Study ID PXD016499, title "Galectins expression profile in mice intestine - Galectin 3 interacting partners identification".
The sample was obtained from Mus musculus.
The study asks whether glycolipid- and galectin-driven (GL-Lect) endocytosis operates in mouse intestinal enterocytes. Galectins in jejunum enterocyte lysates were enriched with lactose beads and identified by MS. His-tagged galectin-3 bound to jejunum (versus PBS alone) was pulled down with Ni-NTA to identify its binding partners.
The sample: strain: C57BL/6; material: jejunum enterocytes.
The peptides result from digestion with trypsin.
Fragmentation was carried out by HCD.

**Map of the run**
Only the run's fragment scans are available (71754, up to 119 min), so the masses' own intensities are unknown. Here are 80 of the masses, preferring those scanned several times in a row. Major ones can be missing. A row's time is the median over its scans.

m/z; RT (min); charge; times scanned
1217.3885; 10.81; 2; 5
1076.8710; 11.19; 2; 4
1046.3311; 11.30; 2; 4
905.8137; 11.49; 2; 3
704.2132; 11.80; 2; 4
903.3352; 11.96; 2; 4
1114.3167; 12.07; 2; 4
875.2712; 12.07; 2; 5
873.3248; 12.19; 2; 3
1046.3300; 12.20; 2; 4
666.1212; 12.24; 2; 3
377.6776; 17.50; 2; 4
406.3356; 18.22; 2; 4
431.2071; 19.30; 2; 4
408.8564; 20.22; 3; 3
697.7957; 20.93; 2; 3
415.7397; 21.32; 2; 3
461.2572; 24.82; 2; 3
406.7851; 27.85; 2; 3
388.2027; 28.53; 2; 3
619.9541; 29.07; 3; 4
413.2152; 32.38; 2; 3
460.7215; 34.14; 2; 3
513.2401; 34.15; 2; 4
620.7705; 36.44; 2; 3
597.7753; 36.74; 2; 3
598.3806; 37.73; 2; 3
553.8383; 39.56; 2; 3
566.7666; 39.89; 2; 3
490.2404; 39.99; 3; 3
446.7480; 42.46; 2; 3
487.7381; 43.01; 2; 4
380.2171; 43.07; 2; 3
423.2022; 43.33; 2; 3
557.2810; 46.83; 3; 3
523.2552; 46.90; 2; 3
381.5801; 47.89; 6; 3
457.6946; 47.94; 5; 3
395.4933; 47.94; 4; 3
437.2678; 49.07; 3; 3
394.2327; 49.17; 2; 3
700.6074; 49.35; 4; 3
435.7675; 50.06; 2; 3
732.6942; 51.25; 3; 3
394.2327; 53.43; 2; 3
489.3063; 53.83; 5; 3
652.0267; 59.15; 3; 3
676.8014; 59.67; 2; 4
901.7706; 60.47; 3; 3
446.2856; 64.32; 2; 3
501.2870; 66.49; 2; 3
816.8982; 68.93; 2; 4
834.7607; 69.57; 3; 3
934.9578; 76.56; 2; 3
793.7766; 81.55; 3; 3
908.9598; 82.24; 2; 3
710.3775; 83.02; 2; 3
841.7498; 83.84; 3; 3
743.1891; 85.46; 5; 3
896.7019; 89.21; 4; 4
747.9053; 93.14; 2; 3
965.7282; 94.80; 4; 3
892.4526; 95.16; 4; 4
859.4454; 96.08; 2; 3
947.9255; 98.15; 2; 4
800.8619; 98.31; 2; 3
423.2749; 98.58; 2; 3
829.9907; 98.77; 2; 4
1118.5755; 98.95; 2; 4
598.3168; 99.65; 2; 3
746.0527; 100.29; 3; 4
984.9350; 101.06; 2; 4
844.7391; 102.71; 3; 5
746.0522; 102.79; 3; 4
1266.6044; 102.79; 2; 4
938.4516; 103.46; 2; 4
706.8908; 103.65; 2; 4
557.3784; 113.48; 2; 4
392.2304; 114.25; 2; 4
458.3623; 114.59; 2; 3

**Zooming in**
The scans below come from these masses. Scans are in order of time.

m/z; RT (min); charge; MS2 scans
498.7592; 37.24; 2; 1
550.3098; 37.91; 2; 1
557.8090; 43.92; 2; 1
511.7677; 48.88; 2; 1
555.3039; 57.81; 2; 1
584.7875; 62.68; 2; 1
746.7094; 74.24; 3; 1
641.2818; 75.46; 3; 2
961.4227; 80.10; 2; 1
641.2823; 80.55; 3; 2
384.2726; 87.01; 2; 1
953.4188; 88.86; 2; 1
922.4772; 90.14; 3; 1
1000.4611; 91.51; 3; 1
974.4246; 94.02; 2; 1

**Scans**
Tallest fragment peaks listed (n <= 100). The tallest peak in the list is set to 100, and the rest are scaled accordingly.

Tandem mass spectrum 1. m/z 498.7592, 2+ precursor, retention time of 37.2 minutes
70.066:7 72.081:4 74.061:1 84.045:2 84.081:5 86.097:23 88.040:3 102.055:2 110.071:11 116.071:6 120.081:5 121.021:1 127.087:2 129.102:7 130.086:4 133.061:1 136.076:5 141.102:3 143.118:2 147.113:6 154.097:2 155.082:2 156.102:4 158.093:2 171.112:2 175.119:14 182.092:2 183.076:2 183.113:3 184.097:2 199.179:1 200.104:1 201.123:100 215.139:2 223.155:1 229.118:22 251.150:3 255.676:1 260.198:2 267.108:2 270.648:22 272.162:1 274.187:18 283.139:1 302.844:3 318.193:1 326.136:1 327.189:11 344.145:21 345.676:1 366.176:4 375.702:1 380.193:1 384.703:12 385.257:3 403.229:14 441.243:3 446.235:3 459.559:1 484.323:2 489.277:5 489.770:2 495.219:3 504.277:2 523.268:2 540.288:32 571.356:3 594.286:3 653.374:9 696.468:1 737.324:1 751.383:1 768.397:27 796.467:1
Identified fragments:
m/z 72.081: V immonium
m/z 84.045: E-H2O immonium
m/z 86.097: L/I immonium
m/z 88.040: a1
m/z 102.055: E immonium
m/z 110.071: H immonium
m/z 158.093: y1-NH3
m/z 175.119: y1
m/z 201.123: a2
m/z 223.155: int(IH-CO)
m/z 229.118: b2
m/z 251.150: int(IH)
m/z 267.108: int(HE)
m/z 270.648: y4++
m/z 274.187: y2
m/z 326.136: b3-H2O
m/z 327.189: y5++
m/z 344.145: b3
m/z 366.176: int(DIH)
m/z 375.702: y6-H2O++
m/z 380.193: int(IHE)
m/z 384.703: y6++
m/z 403.229: y3
m/z 441.243: y7++
m/z 495.219: int(DIHE)
m/z 540.288: y4
m/z 594.286: b5
m/z 653.374: y5
m/z 768.397: y6
Best match: DIDIHEVR [near certain, 99%]
Likely co-fragmented peptide: QAGPASVPLR (2+), giving b2 200.104, y3 385.257, y4 484.323, y5 571.356, y8 796.467

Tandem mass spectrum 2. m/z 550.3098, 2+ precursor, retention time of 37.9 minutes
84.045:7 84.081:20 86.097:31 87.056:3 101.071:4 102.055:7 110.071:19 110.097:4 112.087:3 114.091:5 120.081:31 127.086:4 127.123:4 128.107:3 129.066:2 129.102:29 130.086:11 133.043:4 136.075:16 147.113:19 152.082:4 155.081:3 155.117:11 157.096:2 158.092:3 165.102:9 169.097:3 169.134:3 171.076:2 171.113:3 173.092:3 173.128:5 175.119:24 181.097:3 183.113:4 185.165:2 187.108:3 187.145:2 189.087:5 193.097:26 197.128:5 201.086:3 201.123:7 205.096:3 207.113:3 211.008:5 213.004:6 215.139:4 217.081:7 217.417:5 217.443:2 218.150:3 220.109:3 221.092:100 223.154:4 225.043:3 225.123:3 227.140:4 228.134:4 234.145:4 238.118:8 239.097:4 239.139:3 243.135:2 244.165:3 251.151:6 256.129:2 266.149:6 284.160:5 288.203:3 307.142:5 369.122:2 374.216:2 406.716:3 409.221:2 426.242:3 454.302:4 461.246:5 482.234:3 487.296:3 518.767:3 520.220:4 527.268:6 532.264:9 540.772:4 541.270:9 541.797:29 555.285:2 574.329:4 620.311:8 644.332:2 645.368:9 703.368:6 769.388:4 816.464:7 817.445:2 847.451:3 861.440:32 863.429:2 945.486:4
Identified fragments:
m/z 84.045: E-H2O immonium
m/z 84.081: K-NH3 immonium
m/z 86.097: L/I immonium
m/z 101.071: Q immonium
m/z 102.055: E immonium
m/z 112.087: R-NH3 immonium
m/z 127.123: a1
m/z 155.117: b1
m/z 158.092: y1-NH3
m/z 175.119: y1
m/z 266.149: b2-H2O
m/z 284.160: b2
m/z 374.216: y3
m/z 487.296: y4
m/z 541.797: prec-NH3++
m/z 703.368: y6
m/z 816.464: y7
m/z 945.486: y8
Best match: [Delta:H(2)C(2)]-KELSEIAQR [toss-up, 45%]

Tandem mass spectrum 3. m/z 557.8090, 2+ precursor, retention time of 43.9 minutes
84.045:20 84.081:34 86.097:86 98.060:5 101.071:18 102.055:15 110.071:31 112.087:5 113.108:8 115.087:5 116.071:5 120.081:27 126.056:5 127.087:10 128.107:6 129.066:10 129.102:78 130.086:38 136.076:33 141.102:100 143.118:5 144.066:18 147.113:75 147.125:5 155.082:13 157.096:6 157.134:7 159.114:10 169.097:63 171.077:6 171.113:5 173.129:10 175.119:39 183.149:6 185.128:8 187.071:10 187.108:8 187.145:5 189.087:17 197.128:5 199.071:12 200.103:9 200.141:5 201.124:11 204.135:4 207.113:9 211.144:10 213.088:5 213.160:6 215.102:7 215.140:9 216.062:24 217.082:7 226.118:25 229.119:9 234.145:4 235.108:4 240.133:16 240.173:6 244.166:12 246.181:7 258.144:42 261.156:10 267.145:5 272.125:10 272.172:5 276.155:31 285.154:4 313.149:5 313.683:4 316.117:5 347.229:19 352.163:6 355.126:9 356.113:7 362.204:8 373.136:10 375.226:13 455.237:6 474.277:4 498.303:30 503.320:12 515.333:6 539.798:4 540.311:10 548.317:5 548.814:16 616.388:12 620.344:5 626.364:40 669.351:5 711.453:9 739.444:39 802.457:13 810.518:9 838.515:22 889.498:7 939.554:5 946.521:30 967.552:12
Identified fragments:
m/z 84.045: E-H2O immonium
m/z 84.081: K-NH3 immonium
m/z 86.097: L/I immonium
m/z 98.060: b1
m/z 102.055: E immonium
m/z 129.102: y1-H2O
m/z 130.086: y1-NH3
m/z 141.102: a2
m/z 147.113: y1
m/z 169.097: b2
m/z 226.118: b3
m/z 240.133: int(GVT-H2O)
m/z 246.181: y2
m/z 258.144: int(GVT)
m/z 285.154: a4
m/z 313.149: b4
m/z 347.229: y3
m/z 352.163: b5-H2O
m/z 503.320: y5
m/z 802.457: y8
m/z 889.498: y9
m/z 946.521: y10
Best match: [Delta:H(2)C(2)]-AAGSGELGVTVK [very likely, 90%]

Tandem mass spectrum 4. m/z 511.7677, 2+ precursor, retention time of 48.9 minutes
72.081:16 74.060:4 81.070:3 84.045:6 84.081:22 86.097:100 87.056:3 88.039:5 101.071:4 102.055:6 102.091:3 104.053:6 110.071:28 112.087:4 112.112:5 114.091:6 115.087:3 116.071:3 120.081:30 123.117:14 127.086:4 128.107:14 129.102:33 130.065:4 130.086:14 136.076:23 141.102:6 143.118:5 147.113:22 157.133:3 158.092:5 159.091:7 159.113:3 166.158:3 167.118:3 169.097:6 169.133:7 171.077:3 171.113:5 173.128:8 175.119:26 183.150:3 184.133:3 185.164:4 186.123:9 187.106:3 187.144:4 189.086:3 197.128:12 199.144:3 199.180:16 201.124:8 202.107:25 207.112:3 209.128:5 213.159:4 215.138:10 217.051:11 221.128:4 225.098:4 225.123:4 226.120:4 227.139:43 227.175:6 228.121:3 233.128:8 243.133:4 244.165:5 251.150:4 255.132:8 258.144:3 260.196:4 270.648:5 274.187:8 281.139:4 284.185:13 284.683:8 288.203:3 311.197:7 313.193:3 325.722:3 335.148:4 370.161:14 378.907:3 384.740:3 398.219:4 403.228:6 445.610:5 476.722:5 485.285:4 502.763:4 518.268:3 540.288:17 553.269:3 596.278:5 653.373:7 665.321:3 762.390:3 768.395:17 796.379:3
Relative to scan 1, this peptide measures about 26.02 Da heavier. Recurring here: scan 1's y1, y2, y3, y4, y4++, y5 and y6. Moved by the same mass: that scan's b2 to 255.132, b3 to 370.161.
Identified fragments:
m/z 72.081: V immonium
m/z 84.045: E-H2O immonium
m/z 86.097: L/I immonium
m/z 88.039: D immonium
m/z 102.055: E immonium
m/z 110.071: H immonium
m/z 112.087: R-NH3 immonium
m/z 158.092: y1-NH3
m/z 175.119: y1
m/z 227.139: a2
m/z 255.132: b2
m/z 270.648: y4++
m/z 274.187: y2
m/z 370.161: b3
m/z 403.228: y3
m/z 502.763: prec-H2O++
m/z 540.288: y4
m/z 653.373: y5
m/z 768.395: y6
Best match: [Delta:H(2)C(2)]-DIDIHEVR [very likely, 85%]

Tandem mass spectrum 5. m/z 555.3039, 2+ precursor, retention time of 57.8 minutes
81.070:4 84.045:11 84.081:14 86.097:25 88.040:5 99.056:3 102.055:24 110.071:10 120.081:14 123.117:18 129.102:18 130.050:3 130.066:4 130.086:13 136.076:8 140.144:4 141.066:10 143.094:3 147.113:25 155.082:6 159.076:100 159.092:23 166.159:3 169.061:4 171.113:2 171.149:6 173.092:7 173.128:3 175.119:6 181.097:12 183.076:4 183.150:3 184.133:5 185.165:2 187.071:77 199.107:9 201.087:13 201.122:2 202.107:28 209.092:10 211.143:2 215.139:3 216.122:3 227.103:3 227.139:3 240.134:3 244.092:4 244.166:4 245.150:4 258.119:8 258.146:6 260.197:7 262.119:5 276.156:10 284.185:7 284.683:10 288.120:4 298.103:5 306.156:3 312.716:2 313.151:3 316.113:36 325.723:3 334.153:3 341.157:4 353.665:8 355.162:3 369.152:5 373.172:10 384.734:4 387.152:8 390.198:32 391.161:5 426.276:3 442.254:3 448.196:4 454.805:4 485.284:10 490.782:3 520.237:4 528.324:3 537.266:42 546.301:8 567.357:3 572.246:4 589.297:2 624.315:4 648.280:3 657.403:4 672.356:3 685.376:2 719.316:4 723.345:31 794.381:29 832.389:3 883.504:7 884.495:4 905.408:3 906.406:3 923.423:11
Identified fragments:
m/z 84.045: E-H2O immonium
m/z 84.081: K-NH3 immonium
m/z 86.097: L/I immonium
m/z 102.055: a1
m/z 110.071: H immonium
m/z 120.081: F immonium
m/z 129.102: y1-H2O
m/z 130.086: y1-NH3
m/z 147.113: y1
m/z 199.107: a2
m/z 209.092: b2-H2O
m/z 227.103: b2
m/z 260.197: y2
m/z 442.254: y7++
m/z 490.782: y8++
m/z 546.301: prec-H2O++
m/z 572.246: b5-H2O
m/z 657.403: y5
m/z 719.316: b6-H2O
m/z 832.389: b7-H2O
m/z 883.504: y7
Best match: EPPEHFILK [likely, 65%]

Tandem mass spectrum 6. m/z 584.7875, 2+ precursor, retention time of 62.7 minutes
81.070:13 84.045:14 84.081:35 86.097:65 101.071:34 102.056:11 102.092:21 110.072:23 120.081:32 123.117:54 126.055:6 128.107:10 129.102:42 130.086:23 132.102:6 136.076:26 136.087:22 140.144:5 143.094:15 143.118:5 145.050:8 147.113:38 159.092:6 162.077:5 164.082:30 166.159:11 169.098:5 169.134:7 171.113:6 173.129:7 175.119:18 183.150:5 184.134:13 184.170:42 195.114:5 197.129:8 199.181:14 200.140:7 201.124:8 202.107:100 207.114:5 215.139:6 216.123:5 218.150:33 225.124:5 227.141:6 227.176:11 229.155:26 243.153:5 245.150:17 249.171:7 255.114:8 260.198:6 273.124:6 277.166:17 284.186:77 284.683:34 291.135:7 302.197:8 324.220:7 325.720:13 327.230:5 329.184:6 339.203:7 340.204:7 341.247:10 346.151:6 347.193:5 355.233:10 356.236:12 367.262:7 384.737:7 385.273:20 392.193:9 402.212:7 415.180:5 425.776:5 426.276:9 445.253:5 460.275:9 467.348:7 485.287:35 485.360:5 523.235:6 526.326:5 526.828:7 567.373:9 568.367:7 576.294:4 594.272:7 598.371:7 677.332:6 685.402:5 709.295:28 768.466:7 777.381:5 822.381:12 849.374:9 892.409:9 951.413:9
Identified fragments:
m/z 84.045: E-H2O immonium
m/z 84.081: K-NH3 immonium
m/z 86.097: L/I immonium
m/z 102.056: E immonium
m/z 110.072: H immonium
m/z 129.102: y1-H2O
m/z 130.086: y1-NH3
m/z 136.087: a1
m/z 147.113: y1
m/z 164.082: b1
m/z 200.140: y2-H2O
m/z 201.124: y2-NH3
m/z 218.150: y2
m/z 249.171: a2
m/z 277.166: b2
m/z 329.184: y3-H2O
m/z 347.193: y3
m/z 392.193: b3
m/z 460.275: y4
m/z 523.235: b4
m/z 594.272: b5
m/z 709.295: b6
m/z 777.381: y7
m/z 822.381: b7
m/z 892.409: y8
Best match: [Delta:H(2)C(2)]-HLDMADLEAK [very likely, 85%]

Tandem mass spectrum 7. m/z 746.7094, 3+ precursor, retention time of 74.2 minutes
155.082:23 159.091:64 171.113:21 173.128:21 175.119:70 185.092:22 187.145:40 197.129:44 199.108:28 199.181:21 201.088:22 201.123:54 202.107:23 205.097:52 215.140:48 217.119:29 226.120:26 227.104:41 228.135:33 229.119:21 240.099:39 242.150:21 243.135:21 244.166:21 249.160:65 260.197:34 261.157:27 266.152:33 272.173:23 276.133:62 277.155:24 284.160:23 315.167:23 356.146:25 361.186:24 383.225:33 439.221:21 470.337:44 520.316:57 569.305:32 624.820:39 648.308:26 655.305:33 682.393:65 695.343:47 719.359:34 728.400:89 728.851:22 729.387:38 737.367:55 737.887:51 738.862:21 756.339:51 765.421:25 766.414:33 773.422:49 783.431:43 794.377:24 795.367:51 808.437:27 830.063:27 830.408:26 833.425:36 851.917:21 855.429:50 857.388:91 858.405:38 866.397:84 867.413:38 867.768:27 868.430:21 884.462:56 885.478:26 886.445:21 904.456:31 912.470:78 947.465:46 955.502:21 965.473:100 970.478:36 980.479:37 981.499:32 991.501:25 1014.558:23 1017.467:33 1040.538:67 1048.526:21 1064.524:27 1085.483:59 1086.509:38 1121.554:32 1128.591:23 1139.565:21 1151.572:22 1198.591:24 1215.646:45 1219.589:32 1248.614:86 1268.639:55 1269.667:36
Identified fragments:
m/z 439.221: y3
m/z 569.305: b4
m/z 655.305: y5
m/z 682.393: b5
m/z 756.339: y6
m/z 765.421: b6-H2O
m/z 766.414: b6-NH3
m/z 783.431: b6
m/z 857.388: y7
m/z 912.470: b7
m/z 970.478: y8
m/z 1040.538: b8
m/z 1085.483: y9
m/z 1198.591: y10
m/z 1268.639: b10
Best match: [Acetyl]-RIQEITEQLDITTSEYEK [likely, 70%]

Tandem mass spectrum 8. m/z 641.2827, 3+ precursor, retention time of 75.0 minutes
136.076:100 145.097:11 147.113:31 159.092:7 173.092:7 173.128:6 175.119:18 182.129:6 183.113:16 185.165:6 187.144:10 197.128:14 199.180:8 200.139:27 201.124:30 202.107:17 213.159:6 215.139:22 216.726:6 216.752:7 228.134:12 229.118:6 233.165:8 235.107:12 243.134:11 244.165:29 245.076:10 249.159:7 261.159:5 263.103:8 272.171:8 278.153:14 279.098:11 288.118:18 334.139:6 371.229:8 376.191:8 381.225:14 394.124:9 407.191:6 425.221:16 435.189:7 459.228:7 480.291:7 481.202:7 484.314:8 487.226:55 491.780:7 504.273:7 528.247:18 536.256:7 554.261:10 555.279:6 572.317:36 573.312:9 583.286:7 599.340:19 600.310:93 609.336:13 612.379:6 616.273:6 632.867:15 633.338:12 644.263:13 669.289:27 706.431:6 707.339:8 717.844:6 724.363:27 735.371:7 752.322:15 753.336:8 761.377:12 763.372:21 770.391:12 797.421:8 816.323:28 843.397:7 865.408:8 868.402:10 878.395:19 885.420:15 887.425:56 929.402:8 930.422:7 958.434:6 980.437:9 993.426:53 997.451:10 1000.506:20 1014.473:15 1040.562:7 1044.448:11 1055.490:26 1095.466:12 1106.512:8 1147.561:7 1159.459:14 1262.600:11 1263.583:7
Identified fragments:
m/z 136.076: Y immonium
m/z 147.113: y1
m/z 235.107: b4-H2O++
m/z 278.153: y2
m/z 394.124: int(YDD)
m/z 425.221: y3
m/z 459.228: a4
m/z 487.226: b4
m/z 536.256: y4-H2O
m/z 554.261: y4
m/z 572.317: a5
m/z 583.286: b5-NH3
m/z 600.310: b5
m/z 669.289: y5
m/z 752.322: y6-CH4SO
m/z 763.372: b6
m/z 816.323: y6
m/z 865.408: y7-CH4SO
m/z 878.395: b7
m/z 929.402: y7
m/z 980.437: y8-CH4SO
m/z 993.426: b8
m/z 1044.448: y8
m/z 1095.466: y9-CH4SO
m/z 1106.512: b9
m/z 1159.459: y9
Best match: DRSQLYDDLM[Oxidation]DEFMK [near certain, 99%]
Likely co-fragmented peptide: KIEIDNGDELTADFLYDEVHPK (4+), giving y2 244.165, b3 371.229, y3 381.225, y4 480.291, b4 484.314, b5 599.340, y5 609.336, y6 724.363, y7 887.425, y8 1000.506, b9 1014.473, y10 1262.600

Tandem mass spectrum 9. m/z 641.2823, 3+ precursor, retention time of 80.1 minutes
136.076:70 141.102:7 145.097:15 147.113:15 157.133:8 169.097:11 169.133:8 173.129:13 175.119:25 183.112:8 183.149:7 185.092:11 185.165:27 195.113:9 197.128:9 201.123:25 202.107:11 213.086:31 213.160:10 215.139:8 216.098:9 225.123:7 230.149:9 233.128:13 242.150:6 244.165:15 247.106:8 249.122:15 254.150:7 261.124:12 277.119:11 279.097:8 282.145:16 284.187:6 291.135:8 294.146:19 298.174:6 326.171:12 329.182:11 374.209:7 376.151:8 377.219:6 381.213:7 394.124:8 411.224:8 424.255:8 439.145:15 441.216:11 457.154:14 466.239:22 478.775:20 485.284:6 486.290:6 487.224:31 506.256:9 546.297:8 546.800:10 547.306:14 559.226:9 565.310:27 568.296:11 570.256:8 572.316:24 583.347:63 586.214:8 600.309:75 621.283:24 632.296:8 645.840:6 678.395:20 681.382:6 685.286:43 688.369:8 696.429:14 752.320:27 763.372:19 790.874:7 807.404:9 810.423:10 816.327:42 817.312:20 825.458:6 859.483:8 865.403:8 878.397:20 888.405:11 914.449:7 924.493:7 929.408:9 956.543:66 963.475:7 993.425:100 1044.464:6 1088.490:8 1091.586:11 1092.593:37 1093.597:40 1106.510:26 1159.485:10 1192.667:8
The same precursor as scan 8, but 5 min later. A modification may sit on another residue here, which would move the fragments between the two sites. Recurring here: that scan's b5, b6, b7, b8, b9, y1, y6 and y7.
Identified fragments:
m/z 136.076: Y immonium
m/z 147.113: y1
m/z 230.149: y2-CH4SO
m/z 277.119: y2-NH3
m/z 294.146: y2
m/z 329.182: int(SQL)
m/z 377.219: y3-CH4SO
m/z 394.124: int(YDD)
m/z 441.216: y3
m/z 485.284: int(RSQL)
m/z 487.224: b4
m/z 570.256: y4
m/z 572.316: a5
m/z 600.309: b5
m/z 621.283: y5-CH4SO
m/z 685.286: y5
m/z 763.372: b6
m/z 816.327: y6
m/z 878.397: b7
m/z 929.408: y7
m/z 993.425: b8
m/z 1088.490: b9-H2O
m/z 1106.510: b9
Best match: DRSQLYDDLMDEFM[Oxidation]K [near certain, 99%]

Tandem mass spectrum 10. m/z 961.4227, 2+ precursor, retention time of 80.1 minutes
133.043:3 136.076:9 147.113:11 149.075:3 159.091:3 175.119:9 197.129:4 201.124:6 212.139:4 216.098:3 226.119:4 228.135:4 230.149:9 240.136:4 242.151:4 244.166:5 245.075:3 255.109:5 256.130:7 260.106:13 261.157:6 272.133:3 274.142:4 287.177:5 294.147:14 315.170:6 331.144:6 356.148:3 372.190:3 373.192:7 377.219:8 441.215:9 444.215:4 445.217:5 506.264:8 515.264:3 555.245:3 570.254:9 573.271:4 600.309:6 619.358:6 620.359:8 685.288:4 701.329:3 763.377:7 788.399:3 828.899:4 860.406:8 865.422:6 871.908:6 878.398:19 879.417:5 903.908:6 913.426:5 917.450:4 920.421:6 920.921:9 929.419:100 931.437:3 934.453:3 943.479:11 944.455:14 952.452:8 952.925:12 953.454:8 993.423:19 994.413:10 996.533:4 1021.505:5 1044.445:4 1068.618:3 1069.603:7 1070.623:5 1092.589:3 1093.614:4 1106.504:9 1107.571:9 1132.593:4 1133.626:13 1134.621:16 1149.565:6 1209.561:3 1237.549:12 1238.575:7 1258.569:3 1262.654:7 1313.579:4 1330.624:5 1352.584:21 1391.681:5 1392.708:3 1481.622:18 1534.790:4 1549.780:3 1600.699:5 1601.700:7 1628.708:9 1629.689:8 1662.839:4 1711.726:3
The same neutral mass as scan 8, at another charge, but 5 min later. A modification may sit on another residue here, which would move the fragments between the two sites. Recurring here: that scan's b5, b6, b7, b8, b9, y1, y7 and y8.
Identified fragments:
m/z 136.076: Y immonium
m/z 147.113: y1
m/z 216.098: int(SQ)
m/z 230.149: y2-CH4SO
m/z 242.151: int(QL)
m/z 245.075: int(DE)
m/z 255.109: b2-NH3
m/z 272.133: b2
m/z 294.147: y2
m/z 377.219: y3-CH4SO
m/z 441.215: y3
m/z 506.264: y4-CH4SO
m/z 570.254: y4
m/z 600.309: b5
m/z 685.288: y5
m/z 763.377: b6
m/z 860.406: b7-H2O
m/z 871.908: y14-CH4SO++
m/z 878.398: b7
m/z 903.908: y14++
m/z 929.419: y7
m/z 952.925: prec-NH3++
m/z 993.423: b8
m/z 1044.445: y8
m/z 1106.504: b9
m/z 1209.561: a10
m/z 1237.549: b10
m/z 1352.584: b11
m/z 1481.622: b12
m/z 1600.699: a13
m/z 1601.700: a13 iso1
m/z 1628.708: b13
m/z 1711.726: b14-CH4SO
Best match: DRSQLYDDLMDEFM[Oxidation]K [near certain, 99%]

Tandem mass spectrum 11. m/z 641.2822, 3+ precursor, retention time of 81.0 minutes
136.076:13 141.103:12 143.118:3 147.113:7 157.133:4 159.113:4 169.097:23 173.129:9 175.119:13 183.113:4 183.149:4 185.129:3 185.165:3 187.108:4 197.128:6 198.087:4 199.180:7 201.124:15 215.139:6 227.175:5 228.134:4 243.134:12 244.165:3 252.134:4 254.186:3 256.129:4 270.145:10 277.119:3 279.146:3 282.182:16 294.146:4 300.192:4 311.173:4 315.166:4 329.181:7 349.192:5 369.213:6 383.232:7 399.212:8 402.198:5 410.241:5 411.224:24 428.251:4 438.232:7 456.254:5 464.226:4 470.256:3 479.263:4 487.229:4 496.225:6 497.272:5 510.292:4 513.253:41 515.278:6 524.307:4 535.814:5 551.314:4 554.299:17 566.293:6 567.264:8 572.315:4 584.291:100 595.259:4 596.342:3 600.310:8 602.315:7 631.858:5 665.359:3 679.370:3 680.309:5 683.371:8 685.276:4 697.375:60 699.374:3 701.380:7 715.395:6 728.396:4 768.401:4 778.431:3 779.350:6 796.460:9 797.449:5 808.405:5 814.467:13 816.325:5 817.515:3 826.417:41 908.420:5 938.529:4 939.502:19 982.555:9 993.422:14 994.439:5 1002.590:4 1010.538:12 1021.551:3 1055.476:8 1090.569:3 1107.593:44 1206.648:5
Same precursor as scan 9. Recurring here: scan 9's b4, b5, b8, y1, y2, y5 and y6.
Identified fragments:
m/z 136.076: Y immonium
m/z 147.113: y1
m/z 277.119: y2-NH3
m/z 294.146: y2
m/z 487.229: b4
m/z 572.315: a5
m/z 600.310: b5
m/z 685.276: y5
m/z 816.325: y6
m/z 993.422: b8
Best match: DRSQLYDDLMDEFM[Oxidation]K [very likely, 90%]

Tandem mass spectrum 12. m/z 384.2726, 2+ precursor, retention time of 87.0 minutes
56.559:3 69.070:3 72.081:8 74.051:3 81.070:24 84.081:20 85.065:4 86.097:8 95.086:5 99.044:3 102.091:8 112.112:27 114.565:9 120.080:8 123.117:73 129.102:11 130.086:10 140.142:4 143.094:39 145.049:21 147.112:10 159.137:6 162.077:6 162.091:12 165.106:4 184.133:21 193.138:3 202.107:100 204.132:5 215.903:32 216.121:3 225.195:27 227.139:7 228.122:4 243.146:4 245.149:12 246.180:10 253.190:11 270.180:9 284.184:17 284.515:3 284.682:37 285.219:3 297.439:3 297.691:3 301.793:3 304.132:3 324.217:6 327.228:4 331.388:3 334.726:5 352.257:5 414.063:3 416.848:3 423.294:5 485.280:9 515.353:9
Identified fragments:
m/z 72.081: V immonium
m/z 84.081: K-NH3 immonium
m/z 86.097: L/I immonium
m/z 112.112: a1
m/z 129.102: y1-H2O
m/z 130.086: y1-NH3
m/z 147.112: y1
m/z 225.195: a2
m/z 246.180: y2
m/z 253.190: b2
m/z 352.257: b3
m/z 423.294: b4
m/z 515.353: y5
Best match: [Delta:H(2)C(2)]-ILVAVVK [likely, 70%]

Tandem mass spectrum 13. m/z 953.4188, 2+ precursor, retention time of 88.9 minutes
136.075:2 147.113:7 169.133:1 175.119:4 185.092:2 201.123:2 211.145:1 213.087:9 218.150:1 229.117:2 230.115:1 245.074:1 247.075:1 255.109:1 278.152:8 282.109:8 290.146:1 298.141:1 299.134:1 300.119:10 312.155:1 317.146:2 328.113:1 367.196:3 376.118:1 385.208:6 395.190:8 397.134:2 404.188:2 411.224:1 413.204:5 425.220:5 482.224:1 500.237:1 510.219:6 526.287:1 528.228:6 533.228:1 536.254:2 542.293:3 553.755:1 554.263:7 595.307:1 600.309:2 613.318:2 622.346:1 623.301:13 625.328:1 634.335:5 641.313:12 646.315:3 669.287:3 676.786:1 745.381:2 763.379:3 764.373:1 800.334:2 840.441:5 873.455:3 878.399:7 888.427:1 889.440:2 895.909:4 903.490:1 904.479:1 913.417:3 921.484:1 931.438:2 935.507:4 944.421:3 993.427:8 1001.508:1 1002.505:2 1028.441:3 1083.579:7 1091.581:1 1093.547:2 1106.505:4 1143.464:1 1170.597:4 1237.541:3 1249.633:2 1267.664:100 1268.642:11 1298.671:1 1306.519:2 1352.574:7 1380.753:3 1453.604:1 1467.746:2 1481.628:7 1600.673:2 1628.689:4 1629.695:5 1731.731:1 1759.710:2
Compared with scan 11, the neutral mass is about 16.00 Da lighter. Shared peaks include that scan's b5, b8 and y1. Moved by the same mass: scan 11's y2 to 278.152, y5 to 669.287, y6 to 800.334.
Identified fragments:
m/z 136.075: Y immonium
m/z 147.113: y1
m/z 255.109: b2-NH3
m/z 278.152: y2
m/z 376.118: int(MDE)
m/z 425.220: y3
m/z 536.254: y4-H2O
m/z 553.755: b9++
m/z 554.263: y4
m/z 600.309: b5
m/z 669.287: y5
m/z 676.786: b11++
m/z 763.379: b6
m/z 800.334: y6
m/z 878.399: b7
m/z 895.909: y14++
m/z 913.417: y7
m/z 944.421: prec-H2O++
m/z 993.427: b8
m/z 1028.441: y8
m/z 1106.505: b9
m/z 1143.464: y9
m/z 1237.541: b10
m/z 1306.519: y10
m/z 1352.574: b11
m/z 1481.628: b12
m/z 1628.689: b13
m/z 1629.695: b13 iso1
m/z 1731.731: a14
m/z 1759.710: b14
Best match: DRSQLYDDLMDEFMK [near certain, 99%]

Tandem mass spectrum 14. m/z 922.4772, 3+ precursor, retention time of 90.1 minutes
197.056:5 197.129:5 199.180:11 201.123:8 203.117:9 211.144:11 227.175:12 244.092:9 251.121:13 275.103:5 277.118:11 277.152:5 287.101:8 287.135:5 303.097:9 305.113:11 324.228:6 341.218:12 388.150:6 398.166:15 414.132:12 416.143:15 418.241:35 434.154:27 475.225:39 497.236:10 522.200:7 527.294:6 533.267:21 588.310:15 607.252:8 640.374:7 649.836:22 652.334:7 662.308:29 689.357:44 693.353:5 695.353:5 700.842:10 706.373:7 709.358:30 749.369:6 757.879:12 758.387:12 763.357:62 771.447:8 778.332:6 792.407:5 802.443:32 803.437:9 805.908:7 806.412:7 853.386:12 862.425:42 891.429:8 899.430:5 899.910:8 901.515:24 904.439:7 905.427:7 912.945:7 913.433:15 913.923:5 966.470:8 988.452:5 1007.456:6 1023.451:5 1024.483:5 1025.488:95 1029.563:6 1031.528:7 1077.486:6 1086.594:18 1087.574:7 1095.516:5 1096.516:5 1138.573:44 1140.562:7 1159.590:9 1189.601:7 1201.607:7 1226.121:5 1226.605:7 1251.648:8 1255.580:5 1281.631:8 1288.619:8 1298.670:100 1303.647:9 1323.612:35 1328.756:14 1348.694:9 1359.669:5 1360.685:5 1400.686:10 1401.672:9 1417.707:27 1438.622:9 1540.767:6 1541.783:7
Identified fragments:
m/z 199.180: a2
m/z 227.175: b2
m/z 324.228: int(PLI)
m/z 341.218: b3
m/z 418.241: y4
m/z 527.294: b4
m/z 533.267: y5
m/z 640.374: b5
m/z 652.334: b10++
m/z 662.308: y6
m/z 700.842: b11-NH3++
m/z 709.358: b11++
m/z 749.369: b12-NH3++
m/z 757.879: b12++
m/z 758.387: b12++ iso1
m/z 763.357: y7
m/z 805.908: b13-NH3++
m/z 806.412: b13-NH3++ iso1
m/z 862.425: y8
m/z 1025.488: y9
m/z 1138.573: y10
m/z 1251.648: y11
m/z 1348.694: y12
m/z 1400.686: b11-NH3
m/z 1417.707: b11
Best match: ILNWLKEEYNNPLIYVTEN[Deamidated]GVSR [near certain, 99%]

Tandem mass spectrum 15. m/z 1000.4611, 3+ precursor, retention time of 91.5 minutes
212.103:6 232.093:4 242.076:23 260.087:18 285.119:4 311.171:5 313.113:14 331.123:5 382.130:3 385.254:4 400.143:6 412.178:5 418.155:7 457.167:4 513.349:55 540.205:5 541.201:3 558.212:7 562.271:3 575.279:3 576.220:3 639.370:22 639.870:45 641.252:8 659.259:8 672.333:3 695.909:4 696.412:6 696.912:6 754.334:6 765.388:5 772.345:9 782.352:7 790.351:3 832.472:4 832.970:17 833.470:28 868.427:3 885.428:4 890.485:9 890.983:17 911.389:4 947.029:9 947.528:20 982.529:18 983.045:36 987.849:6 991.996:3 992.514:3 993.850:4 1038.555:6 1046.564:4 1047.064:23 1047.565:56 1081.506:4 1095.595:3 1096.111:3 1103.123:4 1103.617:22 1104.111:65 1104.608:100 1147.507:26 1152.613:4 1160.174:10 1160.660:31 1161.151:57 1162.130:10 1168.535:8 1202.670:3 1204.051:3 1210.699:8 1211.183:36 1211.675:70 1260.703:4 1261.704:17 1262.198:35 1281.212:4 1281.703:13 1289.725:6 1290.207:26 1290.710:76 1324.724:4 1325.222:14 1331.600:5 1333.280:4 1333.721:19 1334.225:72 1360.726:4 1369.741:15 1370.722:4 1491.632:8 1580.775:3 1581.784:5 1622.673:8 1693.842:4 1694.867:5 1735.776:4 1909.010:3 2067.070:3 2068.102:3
Identified fragments:
m/z 212.103: b3-H2O
m/z 311.171: b4-H2O
m/z 562.271: y4
m/z 575.279: b6-H2O
m/z 782.352: y6
m/z 911.389: y7
m/z 1081.506: y9
m/z 1147.507: y20++
m/z 1168.535: y10
m/z 1204.051: y21++
m/z 1331.600: y11
m/z 1491.632: y12
m/z 1622.673: y13
m/z 1735.776: y14
Best match: AASVYTLPAGADFLMC[Carbamidomethyl]YSVAEGYYSHR [very likely, 90%]

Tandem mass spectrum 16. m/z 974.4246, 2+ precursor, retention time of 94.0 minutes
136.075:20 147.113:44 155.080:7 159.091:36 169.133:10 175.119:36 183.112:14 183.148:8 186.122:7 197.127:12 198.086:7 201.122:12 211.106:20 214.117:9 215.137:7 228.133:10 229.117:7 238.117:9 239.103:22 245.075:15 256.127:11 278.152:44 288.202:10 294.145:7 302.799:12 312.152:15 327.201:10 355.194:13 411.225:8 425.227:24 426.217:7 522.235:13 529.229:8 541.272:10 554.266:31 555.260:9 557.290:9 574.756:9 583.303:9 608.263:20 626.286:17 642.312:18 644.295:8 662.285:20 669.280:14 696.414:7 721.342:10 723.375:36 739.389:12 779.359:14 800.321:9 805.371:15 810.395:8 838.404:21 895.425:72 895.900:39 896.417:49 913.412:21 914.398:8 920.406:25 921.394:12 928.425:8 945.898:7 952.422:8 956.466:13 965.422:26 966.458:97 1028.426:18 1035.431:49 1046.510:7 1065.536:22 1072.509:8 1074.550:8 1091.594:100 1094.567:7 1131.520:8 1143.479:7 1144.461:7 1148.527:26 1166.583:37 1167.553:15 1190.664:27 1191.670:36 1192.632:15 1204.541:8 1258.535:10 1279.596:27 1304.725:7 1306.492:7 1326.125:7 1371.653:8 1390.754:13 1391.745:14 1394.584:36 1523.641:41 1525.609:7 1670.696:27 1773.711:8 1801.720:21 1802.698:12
Identified fragments:
m/z 136.075: Y immonium
m/z 147.113: y1
m/z 278.152: y2
m/z 425.227: y3
m/z 529.229: b4
m/z 554.266: y4
m/z 574.756: b9++
m/z 642.312: b5
m/z 669.280: y5
m/z 800.321: y6
m/z 805.371: b6
m/z 895.900: y14++
m/z 913.412: y7
m/z 920.406: b7
m/z 965.422: prec-H2O++
m/z 1028.426: y8
m/z 1035.431: b8
m/z 1143.479: y9
m/z 1148.527: b9
m/z 1394.584: b11
m/z 1523.641: b12
m/z 1670.696: b13
m/z 1801.720: b14
Best match: [Acetyl]-DRSQLYDDLMDEFMK [long shot, 35%]

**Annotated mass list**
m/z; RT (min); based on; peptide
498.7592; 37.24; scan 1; DIDIHEVR
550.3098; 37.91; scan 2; [Delta:H(2)C(2)]-KELSEIAQR (only a guess)
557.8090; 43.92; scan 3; [Delta:H(2)C(2)]-AAGSGELGVTVK
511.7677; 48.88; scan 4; [Delta:H(2)C(2)]-DIDIHEVR
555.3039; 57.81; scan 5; EPPEHFILK (uncertain)
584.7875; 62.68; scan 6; [Delta:H(2)C(2)]-HLDMADLEAK
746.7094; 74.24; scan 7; [Acetyl]-RIQEITEQLDITTSEYEK (uncertain)
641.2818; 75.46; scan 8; DRSQLYDDLM[Oxidation]DEFMK
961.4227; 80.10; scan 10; DRSQLYDDLMDEFM[Oxidation]K
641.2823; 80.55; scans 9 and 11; DRSQLYDDLMDEFM[Oxidation]K
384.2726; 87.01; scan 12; [Delta:H(2)C(2)]-ILVAVVK (uncertain)
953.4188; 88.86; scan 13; DRSQLYDDLMDEFMK
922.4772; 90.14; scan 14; ILNWLKEEYNNPLIYVTEN[Deamidated]GVSR
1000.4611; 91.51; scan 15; AASVYTLPAGADFLMC[Carbamidomethyl]YSVAEGYYSHR
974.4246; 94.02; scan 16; [Acetyl]-DRSQLYDDLMDEFMK (only a guess)